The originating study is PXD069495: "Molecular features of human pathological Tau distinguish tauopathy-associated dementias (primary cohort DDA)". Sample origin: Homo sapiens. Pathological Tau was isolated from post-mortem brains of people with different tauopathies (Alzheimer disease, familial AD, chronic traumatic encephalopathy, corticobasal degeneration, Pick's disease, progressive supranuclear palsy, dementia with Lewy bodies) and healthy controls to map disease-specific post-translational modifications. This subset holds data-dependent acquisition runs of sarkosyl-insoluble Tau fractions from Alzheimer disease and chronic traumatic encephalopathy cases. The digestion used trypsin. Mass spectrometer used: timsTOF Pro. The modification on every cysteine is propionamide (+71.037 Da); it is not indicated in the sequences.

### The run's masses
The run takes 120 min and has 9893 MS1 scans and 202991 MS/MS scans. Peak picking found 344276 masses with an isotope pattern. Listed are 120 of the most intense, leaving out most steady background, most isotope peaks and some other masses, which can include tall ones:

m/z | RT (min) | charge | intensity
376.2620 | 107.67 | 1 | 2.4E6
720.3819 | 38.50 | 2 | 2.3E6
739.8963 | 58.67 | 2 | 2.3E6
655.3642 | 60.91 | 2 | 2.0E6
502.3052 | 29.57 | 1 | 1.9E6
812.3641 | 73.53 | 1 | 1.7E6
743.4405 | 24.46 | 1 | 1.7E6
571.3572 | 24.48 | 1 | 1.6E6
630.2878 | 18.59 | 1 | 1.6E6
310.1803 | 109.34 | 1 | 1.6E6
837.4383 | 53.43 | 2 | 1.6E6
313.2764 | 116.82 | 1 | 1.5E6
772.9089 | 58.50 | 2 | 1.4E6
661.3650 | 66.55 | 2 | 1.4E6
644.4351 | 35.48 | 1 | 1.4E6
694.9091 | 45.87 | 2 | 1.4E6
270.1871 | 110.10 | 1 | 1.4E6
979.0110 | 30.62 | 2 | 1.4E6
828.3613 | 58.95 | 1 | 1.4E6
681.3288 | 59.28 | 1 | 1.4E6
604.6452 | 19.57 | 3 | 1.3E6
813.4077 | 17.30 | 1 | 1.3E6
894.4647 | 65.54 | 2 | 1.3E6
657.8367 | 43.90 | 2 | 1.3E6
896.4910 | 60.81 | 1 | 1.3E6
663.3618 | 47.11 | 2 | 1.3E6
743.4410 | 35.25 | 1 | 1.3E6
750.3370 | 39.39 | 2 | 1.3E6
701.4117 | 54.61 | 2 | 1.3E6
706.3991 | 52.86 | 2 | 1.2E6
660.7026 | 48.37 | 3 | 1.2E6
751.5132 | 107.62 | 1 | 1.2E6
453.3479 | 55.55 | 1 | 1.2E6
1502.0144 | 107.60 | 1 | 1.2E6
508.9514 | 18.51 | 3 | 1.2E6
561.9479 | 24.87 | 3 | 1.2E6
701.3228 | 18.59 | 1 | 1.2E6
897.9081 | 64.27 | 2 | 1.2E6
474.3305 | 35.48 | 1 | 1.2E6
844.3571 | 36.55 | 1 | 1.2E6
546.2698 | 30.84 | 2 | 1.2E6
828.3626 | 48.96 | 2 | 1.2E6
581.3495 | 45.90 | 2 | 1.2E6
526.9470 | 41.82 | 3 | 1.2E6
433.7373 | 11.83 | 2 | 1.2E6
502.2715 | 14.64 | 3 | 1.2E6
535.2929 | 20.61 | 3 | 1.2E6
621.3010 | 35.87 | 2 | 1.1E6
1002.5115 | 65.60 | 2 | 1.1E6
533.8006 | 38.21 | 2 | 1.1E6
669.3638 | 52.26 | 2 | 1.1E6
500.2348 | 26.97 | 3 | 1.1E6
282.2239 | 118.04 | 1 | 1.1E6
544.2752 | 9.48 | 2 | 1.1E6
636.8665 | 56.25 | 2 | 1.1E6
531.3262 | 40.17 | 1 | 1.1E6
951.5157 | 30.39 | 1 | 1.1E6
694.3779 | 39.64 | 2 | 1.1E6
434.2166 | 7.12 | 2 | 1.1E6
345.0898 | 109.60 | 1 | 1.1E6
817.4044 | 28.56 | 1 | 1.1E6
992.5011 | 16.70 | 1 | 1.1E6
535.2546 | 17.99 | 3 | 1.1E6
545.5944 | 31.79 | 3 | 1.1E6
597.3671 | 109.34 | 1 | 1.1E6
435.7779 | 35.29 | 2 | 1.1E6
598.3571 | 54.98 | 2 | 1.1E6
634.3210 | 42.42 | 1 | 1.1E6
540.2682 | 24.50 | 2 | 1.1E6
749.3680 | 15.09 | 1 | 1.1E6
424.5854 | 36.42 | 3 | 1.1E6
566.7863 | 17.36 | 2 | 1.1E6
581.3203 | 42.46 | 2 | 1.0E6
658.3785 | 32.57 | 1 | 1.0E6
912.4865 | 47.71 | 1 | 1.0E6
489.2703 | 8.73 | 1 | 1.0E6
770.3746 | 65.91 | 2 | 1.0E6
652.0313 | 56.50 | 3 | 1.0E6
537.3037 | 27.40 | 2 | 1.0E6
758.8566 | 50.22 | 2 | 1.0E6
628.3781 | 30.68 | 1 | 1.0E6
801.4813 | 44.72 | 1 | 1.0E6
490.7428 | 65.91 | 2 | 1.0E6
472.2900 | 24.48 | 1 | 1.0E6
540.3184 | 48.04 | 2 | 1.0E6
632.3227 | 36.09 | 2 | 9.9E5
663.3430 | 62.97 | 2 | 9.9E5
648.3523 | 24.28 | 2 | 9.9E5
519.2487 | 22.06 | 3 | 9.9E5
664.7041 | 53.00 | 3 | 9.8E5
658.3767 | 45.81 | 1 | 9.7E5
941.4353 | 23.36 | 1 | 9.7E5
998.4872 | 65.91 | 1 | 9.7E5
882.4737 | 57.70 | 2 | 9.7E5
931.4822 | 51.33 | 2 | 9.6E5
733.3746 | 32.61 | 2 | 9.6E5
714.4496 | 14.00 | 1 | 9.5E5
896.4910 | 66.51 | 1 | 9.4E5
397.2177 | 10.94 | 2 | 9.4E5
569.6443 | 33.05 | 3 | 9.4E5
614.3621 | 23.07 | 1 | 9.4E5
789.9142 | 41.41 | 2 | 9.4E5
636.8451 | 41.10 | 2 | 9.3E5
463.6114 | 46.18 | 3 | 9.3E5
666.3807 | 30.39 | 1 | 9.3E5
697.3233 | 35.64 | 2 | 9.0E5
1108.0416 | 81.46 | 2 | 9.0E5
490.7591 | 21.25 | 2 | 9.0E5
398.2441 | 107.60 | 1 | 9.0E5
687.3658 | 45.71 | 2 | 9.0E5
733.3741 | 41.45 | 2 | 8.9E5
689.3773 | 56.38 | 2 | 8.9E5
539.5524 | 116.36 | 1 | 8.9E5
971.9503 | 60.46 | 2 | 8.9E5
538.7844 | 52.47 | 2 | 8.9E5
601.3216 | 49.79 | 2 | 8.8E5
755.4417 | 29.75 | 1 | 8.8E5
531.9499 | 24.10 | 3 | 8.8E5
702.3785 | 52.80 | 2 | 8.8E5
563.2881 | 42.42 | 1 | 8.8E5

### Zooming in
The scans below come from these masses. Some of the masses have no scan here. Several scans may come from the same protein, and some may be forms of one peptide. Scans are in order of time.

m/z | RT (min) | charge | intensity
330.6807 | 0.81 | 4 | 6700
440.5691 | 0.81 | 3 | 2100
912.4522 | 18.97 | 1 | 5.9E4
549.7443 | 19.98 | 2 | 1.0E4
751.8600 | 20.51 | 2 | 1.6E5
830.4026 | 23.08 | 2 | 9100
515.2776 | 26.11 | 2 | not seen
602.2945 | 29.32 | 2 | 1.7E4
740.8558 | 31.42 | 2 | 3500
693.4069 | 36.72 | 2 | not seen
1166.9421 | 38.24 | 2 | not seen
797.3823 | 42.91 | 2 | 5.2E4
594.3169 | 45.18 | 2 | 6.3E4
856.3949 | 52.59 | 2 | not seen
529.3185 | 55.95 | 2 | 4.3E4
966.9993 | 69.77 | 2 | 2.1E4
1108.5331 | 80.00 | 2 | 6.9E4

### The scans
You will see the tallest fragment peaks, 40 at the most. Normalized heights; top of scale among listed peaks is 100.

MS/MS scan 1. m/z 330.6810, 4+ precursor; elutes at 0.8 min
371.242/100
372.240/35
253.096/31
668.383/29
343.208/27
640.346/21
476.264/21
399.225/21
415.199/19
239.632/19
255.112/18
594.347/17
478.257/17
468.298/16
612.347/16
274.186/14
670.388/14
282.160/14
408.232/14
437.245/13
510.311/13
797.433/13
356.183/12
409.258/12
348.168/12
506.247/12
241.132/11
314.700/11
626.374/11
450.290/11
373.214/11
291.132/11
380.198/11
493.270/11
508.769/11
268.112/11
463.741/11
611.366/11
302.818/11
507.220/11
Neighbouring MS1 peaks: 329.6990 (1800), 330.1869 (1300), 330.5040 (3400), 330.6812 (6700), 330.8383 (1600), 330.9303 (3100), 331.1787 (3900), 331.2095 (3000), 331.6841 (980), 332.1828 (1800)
ID: DRPHEGTRPVR, 99%
Annotated peaks:
* 274.186 = y2
* 371.242 = y3
* 314.700 = y5^2+
* 343.208 = y6^2+
* 476.264 = y8^2+
* 506.247 = b4
* 510.311 = y4-NH3
* 611.366 = y5-NH3
* 668.383 = y6-NH3
* 797.433 = y7-NH3
* 255.112 = b2-NH3

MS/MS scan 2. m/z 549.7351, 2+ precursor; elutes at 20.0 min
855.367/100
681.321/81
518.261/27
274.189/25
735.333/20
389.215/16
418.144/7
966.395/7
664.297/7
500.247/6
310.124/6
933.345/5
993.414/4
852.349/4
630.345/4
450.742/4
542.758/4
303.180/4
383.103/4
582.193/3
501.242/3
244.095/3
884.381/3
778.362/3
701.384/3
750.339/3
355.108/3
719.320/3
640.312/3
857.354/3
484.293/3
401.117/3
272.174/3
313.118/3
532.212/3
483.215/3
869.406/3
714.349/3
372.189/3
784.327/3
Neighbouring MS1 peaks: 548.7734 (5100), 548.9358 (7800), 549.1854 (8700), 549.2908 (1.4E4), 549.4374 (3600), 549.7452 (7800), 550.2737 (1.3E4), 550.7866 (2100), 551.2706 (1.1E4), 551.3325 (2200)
ID: DQCYEDVR, 99%
Annotated peaks:
* 274.189 = y2
* 389.215 = y3
* 518.261 = y4
* 681.321 = y5
* 855.367 = y6
* 244.095 = b2
* 418.144 = b3
* 372.189 = y3-NH3
* 500.247 = y4-H2O
* 501.242 = y4-NH3
* 664.297 = y5-NH3
* 966.395 = y7-NH3
* 483.215 = y7-H2O^2+
* 401.117 = b3-NH3
* 582.193 = internal CYED

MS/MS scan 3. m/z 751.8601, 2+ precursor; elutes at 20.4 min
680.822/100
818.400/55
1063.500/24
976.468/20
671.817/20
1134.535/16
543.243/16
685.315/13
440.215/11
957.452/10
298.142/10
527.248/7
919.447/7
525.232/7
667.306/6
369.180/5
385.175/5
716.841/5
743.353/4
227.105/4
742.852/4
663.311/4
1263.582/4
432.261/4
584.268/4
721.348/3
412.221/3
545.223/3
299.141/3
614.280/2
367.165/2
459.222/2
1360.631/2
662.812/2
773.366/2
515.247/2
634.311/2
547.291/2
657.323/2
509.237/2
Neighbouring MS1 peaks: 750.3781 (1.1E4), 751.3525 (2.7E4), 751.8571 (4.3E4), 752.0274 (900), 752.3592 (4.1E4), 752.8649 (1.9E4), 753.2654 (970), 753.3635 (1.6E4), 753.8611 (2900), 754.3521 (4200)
ID: AAPEASGTPSSDAVSR, 99%
Annotated peaks:
* 432.261 = y4
* 547.291 = y5
* 634.311 = y6
* 721.348 = y7
* 818.400 = y8
* 919.447 = y9
* 976.468 = y10
* 1063.500 = y11
* 1134.535 = y12
* 1263.582 = y13
* 1360.631 = y14
* 680.822 = y14^2+
* 369.180 = b4
* 440.215 = b5
* 527.248 = b6
* 584.268 = b7
* 685.315 = b8
* 671.817 = y14-H2O^2+
* 509.237 = b6-H2O
* 667.306 = b8-H2O
* 412.221 = a5
* 657.323 = a8
* 742.852 = precursor-H2O^2+
* 743.353 = precursor-NH3^2+
* 298.142 = internal APE
* 385.175 = internal PEAS
* 543.243 = internal PEASGT

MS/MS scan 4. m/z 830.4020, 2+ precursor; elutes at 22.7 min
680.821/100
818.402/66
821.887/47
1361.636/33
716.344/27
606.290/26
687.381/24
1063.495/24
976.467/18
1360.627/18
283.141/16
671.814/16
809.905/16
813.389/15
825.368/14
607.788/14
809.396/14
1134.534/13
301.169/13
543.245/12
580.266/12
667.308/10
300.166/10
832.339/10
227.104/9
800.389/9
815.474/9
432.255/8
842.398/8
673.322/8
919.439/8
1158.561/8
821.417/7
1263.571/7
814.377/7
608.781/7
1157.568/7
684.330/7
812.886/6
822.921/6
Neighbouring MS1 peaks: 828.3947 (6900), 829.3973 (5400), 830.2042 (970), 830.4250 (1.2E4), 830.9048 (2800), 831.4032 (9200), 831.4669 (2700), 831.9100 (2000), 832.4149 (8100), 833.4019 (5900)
Against scan 3, this peptide measures about 157.08 Da heavier. The peaks in common include scan 3's y8, y9, y10, y11, y12, y13, y14 and y14^2+. Moved by the same mass: scan 3's b6 to 684.330 (b7 here), b8 to 842.398 (b9 here).
ID: R[Deamidated]AAPEASGTPSSDAVSR, 90%
Annotated peaks:
* 432.255 = y4
* 818.402 = y8
* 919.439 = y9
* 976.467 = y10
* 1063.495 = y11
* 1134.534 = y12
* 1263.571 = y13
* 1360.627 = y14
* 680.821 = y14^2+
* 716.344 = y15^2+
* 300.166 = b3
* 684.330 = b7
* 842.398 = b9
* 800.389 = y8-H2O
* 671.814 = y14-H2O^2+
* 283.141 = b3-NH3
* 580.266 = b6-NH3
* 667.308 = b7-NH3
* 825.368 = b9-NH3
* 821.887 = precursor-NH3^2+
* 227.104 = internal PE

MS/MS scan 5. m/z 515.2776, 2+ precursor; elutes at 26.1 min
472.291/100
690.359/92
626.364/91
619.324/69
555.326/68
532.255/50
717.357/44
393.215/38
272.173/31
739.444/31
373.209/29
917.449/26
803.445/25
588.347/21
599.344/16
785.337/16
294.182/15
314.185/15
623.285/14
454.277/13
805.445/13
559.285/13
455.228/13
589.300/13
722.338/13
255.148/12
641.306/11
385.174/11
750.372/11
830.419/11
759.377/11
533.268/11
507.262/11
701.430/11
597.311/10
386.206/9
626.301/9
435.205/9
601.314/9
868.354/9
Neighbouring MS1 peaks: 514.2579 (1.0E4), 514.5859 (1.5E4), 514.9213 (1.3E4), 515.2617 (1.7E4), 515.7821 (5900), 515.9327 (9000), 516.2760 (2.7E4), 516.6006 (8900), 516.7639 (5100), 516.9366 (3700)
ID: EPIAM[Oxidation]TVPR, 99%
Annotated peaks:
* 272.173 = y2
* 472.291 = y4
* 619.324 = y5
* 690.359 = y6
* 803.445 = y7
* 255.148 = y2-NH3
* 454.277 = y4-H2O
* 555.326 = y5-CH4SO
* 601.314 = y5-H2O
* 626.364 = y6-CH4SO
* 739.444 = y7-CH4SO
* 393.215 = b4-H2O
* 641.306 = b6-H2O

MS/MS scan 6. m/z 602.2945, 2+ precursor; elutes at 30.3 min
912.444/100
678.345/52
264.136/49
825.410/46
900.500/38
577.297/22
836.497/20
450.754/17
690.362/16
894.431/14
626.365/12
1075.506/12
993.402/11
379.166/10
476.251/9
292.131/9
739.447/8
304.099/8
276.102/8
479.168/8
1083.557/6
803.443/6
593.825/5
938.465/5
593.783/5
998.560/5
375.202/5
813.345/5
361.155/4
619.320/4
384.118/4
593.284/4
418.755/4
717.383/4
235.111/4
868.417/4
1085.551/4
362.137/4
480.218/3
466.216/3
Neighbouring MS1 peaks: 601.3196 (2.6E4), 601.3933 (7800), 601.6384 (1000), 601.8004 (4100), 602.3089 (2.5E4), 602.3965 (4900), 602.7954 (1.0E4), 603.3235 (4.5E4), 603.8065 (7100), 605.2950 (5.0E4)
Compared with scan 5, this peptide measures about 174.03 Da heavier. Shared peaks include scan 5's y5, y6 and y7.
ID: CEPIAM[Oxidation]TVPR, 90%
Annotated peaks:
* 619.320 = y5
* 690.362 = y6
* 803.443 = y7
* 900.500 = y8
* 450.754 = y8^2+
* 304.099 = b2
* 626.365 = y6-CH4SO
* 739.447 = y7-CH4SO
* 836.497 = y8-CH4SO
* 418.755 = y8-CH4SO^2+
* 276.102 = a2
* 593.284 = precursor-H2O^2+
* 593.783 = precursor-NH3^2+

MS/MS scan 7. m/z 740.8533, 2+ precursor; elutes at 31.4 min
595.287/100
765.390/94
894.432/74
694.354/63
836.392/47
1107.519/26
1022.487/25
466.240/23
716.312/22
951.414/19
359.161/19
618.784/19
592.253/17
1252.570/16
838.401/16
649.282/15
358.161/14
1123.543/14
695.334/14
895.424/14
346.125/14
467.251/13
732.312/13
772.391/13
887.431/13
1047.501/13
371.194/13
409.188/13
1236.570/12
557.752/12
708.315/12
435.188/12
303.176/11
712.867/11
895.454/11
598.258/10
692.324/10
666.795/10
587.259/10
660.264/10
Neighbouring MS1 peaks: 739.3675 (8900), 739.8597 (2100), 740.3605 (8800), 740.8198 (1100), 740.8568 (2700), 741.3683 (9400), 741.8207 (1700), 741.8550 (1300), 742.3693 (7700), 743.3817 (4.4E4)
ID: LDETQEAVEYQR, 99%
Annotated peaks:
* 303.176 = y2
* 466.240 = y3
* 595.287 = y4
* 694.354 = y5
* 765.390 = y6
* 894.432 = y7
* 1022.487 = y8
* 1123.543 = y9
* 1252.570 = y10
* 358.161 = b3
* 587.259 = b5
* 716.312 = b6
* 346.125 = internal DET

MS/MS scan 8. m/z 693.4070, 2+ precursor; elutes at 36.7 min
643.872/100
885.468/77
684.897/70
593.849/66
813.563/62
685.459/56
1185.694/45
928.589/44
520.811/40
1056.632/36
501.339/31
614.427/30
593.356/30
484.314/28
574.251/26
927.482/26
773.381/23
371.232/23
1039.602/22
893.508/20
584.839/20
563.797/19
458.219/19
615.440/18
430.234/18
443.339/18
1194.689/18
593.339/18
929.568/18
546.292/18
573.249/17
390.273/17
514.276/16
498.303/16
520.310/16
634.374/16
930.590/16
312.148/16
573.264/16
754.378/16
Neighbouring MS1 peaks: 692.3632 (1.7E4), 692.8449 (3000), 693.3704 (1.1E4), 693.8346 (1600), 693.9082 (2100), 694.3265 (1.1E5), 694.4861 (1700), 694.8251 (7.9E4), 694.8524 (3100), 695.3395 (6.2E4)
ID: VTEQDKAILQLK, 99%
Annotated peaks:
* 501.339 = y4
* 614.427 = y5
* 685.459 = y6
* 813.563 = y7
* 928.589 = y8
* 1056.632 = y9
* 1185.694 = y10
* 593.339 = y10^2+
* 643.872 = y11^2+
* 458.219 = b4
* 573.249 = b5
* 885.468 = b8
* 371.232 = y3-NH3
* 484.314 = y4-NH3
* 1039.602 = y9-NH3
* 520.310 = y9-NH3^2+
* 584.839 = y10-NH3^2+
* 754.378 = b7-H2O
* 684.897 = precursor-NH3^2+

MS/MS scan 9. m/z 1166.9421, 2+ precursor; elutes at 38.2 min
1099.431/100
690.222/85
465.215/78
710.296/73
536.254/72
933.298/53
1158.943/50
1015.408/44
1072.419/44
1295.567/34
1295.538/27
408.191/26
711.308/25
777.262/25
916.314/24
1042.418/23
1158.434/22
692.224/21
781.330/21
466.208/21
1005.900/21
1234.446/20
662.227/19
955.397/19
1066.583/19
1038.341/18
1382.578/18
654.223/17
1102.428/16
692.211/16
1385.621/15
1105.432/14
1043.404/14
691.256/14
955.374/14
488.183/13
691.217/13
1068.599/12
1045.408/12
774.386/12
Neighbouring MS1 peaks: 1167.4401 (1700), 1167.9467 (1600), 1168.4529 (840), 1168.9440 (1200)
ID: [Acetyl]-M[Oxidation]DPNCSCSPVGSCACAGSCK, 99%
Annotated peaks:
* 408.191 = y3
* 465.215 = y4
* 536.254 = y5
* 710.296 = y6
* 781.330 = y7
* 955.374 = y8
* 1042.418 = y9
* 1099.431 = y10
* 1295.567 = y12
* 1382.578 = y13
* 1072.419 = y19^2+
* 690.222 = b5
* 777.262 = b6
* 1038.341 = b8
* 1234.446 = b10
* 1005.900 = y18-H2O^2+
* 933.298 = b7-H2O
* 662.227 = a5
* 1158.434 = precursor-NH3^2+
* 1158.943 = precursor-NH3^2+ 13C

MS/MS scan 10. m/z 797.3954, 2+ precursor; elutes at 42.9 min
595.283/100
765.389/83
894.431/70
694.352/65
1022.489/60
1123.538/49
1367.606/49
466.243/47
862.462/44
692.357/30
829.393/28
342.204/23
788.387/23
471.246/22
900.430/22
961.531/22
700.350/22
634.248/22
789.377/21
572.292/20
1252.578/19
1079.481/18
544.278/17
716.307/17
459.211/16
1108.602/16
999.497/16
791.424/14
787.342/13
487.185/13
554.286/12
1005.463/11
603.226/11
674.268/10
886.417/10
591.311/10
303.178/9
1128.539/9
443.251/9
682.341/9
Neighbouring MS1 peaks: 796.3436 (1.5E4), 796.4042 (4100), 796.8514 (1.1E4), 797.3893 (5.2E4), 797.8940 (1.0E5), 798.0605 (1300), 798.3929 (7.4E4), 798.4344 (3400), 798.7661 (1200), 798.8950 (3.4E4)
Compared with scan 7, the neutral mass is about 113.08 Da heavier. Recurring here: that scan's y3, y4, y5, y6, y7, y8, y9 and y10. Shifted by that mass: scan 7's b3 to 471.246 (b4 here), b5 to 700.350 (b6 here), b6 to 829.393 (b7 here).
ID: ILDETQEAVEYQR, 99%
Annotated peaks:
* 303.178 = y2
* 466.243 = y3
* 595.283 = y4
* 694.352 = y5
* 765.389 = y6
* 894.431 = y7
* 1022.489 = y8
* 1123.538 = y9
* 1252.578 = y10
* 1367.606 = y11
* 342.204 = b3
* 471.246 = b4
* 572.292 = b5
* 700.350 = b6
* 829.393 = b7
* 900.430 = b8
* 999.497 = b9
* 1128.539 = b10
* 1005.463 = y8-NH3
* 554.286 = b5-H2O
* 682.341 = b6-H2O
* 443.251 = a4
* 788.387 = precursor-H2O^2+
* 459.211 = internal LDET

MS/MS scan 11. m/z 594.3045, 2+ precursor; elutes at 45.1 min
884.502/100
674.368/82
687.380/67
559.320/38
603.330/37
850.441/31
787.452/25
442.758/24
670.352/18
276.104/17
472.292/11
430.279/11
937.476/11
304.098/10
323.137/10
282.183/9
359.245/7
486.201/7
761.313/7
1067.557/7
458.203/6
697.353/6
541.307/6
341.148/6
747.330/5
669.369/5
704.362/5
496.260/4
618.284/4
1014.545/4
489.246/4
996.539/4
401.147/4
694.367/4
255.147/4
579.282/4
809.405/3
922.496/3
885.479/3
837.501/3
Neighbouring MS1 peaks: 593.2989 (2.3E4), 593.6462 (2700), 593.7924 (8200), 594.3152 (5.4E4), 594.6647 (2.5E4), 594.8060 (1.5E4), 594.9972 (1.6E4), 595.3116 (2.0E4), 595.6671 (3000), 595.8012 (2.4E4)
Compared with scan 6, this peptide measures about 15.98 Da lighter. Shared peaks include that scan's b2. Shifted by that mass, divided by the ion's charge: that scan's y5 to 603.330, y6 to 674.368, y7 to 787.452, y8 to 884.502, y8^2+ to 442.758.
ID: CEPIAMTVPR, 99%
Annotated peaks:
* 472.292 = y4
* 603.330 = y5
* 674.368 = y6
* 787.452 = y7
* 884.502 = y8
* 442.758 = y8^2+
* 304.098 = b2
* 401.147 = b3
* 255.147 = y2-NH3
* 276.104 = a2
* 282.183 = internal PIA

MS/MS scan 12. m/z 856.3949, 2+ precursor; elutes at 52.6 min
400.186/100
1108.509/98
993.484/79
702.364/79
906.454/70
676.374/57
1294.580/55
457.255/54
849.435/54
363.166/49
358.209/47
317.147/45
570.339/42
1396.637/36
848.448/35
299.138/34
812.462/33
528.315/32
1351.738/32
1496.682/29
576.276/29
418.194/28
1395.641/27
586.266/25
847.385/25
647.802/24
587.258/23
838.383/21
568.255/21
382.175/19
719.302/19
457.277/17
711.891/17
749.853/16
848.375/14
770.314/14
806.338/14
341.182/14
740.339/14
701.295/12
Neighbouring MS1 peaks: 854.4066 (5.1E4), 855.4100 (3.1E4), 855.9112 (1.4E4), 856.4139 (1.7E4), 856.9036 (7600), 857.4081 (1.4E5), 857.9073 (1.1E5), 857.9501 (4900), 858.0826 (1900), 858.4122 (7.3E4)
ID: SQTTWDSGFCAVNPK, 99%
Annotated peaks:
* 358.209 = y3
* 457.277 = y4
* 528.315 = y5
* 702.364 = y6
* 849.435 = y7
* 906.454 = y8
* 993.484 = y9
* 1108.509 = y10
* 1294.580 = y11
* 647.802 = y11^2+
* 1395.641 = y12
* 1496.682 = y13
* 317.147 = b3
* 418.194 = b4
* 719.302 = b6
* 806.338 = b7
* 341.182 = y3-NH3
* 740.339 = y13-NH3^2+
* 299.138 = b3-H2O
* 400.186 = b4-H2O
* 586.266 = b5-H2O
* 701.295 = b6-H2O
* 847.385 = precursor-H2O^2+
* 1396.637 = y12 13C

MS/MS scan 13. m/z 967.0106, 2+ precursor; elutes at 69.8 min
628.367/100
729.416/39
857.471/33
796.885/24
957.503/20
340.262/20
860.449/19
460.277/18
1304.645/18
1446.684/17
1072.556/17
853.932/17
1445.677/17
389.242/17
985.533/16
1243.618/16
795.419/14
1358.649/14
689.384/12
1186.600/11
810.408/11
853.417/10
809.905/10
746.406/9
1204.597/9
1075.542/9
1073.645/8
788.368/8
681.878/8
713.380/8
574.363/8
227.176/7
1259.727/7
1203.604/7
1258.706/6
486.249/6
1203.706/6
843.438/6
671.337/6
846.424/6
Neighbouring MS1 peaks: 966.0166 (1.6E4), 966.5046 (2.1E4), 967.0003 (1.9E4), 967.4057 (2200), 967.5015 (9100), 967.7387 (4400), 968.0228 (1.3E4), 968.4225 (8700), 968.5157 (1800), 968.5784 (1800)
ID: no reliable match

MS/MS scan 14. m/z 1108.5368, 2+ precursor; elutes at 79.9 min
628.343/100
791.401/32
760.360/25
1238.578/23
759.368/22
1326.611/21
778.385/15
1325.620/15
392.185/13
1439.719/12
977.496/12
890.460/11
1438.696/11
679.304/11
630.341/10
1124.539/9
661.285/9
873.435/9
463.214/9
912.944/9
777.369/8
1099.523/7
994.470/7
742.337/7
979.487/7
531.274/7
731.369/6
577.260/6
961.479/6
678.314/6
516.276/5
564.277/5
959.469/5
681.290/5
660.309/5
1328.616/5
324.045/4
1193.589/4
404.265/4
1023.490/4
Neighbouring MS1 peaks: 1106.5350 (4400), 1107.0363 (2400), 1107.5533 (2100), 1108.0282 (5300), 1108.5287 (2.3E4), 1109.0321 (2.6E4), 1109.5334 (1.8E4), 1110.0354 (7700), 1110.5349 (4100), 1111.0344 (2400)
ID: DLYANTVLSGGTTMYPGIADR with an M+1 precursor, 90%
Annotated peaks:
* 628.343 = y6
* 791.401 = y7
* 1023.490 = y9
* 1124.539 = y10
* 1238.578 = y12
* 1325.620 = y13
* 1438.696 = y14
* 392.185 = b3
* 463.214 = b4
* 577.260 = b5
* 678.314 = b6
* 777.369 = b7
* 890.460 = b8
* 977.496 = b9
* 660.309 = b6-H2O
* 661.285 = b6-NH3
* 759.368 = b7-H2O
* 760.360 = b7-NH3
* 873.435 = b8-NH3
* 959.469 = b9-H2O
* 1099.523 = precursor-NH3^2+
* 1326.611 = y13 13C

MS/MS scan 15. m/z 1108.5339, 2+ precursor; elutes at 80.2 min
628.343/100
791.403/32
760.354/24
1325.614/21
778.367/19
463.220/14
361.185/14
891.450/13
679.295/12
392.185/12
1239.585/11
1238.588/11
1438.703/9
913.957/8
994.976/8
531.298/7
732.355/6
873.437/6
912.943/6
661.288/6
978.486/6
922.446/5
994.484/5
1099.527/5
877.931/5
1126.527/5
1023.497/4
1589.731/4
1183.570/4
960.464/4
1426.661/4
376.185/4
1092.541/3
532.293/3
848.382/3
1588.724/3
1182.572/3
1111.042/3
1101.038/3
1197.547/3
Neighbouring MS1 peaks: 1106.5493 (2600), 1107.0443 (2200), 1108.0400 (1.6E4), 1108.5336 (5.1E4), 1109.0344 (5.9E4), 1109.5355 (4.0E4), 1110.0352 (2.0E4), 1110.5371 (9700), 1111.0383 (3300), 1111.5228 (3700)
ID: RVFCVTSCSLSLRM[Oxidation]YHR, 60% or other, 40%
Annotated peaks:
* 778.367 = y5
* 891.450 = y6
* 978.486 = y7
* 1238.588 = b10
* 1325.614 = b11
* 1438.703 = b12
* 960.464 = y7-H2O
* 1099.527 = precursor-H2O^2+
* 1239.585 = b10 13C

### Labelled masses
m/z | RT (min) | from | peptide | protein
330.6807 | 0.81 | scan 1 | DRPHEGTRPVR | CORO1A
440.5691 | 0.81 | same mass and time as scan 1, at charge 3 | DRPHEGTRPVR | CORO1A
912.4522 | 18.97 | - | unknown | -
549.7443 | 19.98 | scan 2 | DQCYEDVR | CORO1A
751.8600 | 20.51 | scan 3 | AAPEASGTPSSDAVSR | CORO1A
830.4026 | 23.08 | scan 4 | R[Deamidated]AAPEASGTPSSDAVSR | CORO1A
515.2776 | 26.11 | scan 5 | EPIAM[Oxidation]TVPR | CORO1A
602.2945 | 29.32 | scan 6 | CEPIAM[Oxidation]TVPR | CORO1A
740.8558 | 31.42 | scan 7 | LDETQEAVEYQR | CHMP6
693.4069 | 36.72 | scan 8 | VTEQDKAILQLK | CHMP6
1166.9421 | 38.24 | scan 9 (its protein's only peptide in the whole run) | [Acetyl]-M[Oxidation]DPNCSCSPVGSCACAGSCK | MT1X (rests on one peptide)
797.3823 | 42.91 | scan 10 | ILDETQEAVEYQR | CHMP6
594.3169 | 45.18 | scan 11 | CEPIAMTVPR | CORO1A
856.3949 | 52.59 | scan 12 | SQTTWDSGFCAVNPK | CORO1A
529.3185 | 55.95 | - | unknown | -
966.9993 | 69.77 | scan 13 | unknown | -
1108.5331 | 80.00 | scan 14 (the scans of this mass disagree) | DLYANTVLSGGTTMYPGIADR with an M+1 precursor | ACTB (or a close relative)

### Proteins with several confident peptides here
- Scans 1, 2, 3, 4, 5, 6, 11 and 12: 7 peptides of Coronin-1A (CORO1A, P31146). These scans cover residues 22-29, 31-45, 215-225, 345-354 and 416-432 of its 461 residues.
- Scans 7, 8 and 10: 3 peptides of Charged multivesicular body protein 6 (CHMP6, Q96FZ7). These scans cover residues 13-24 and 126-138 of its 201 residues.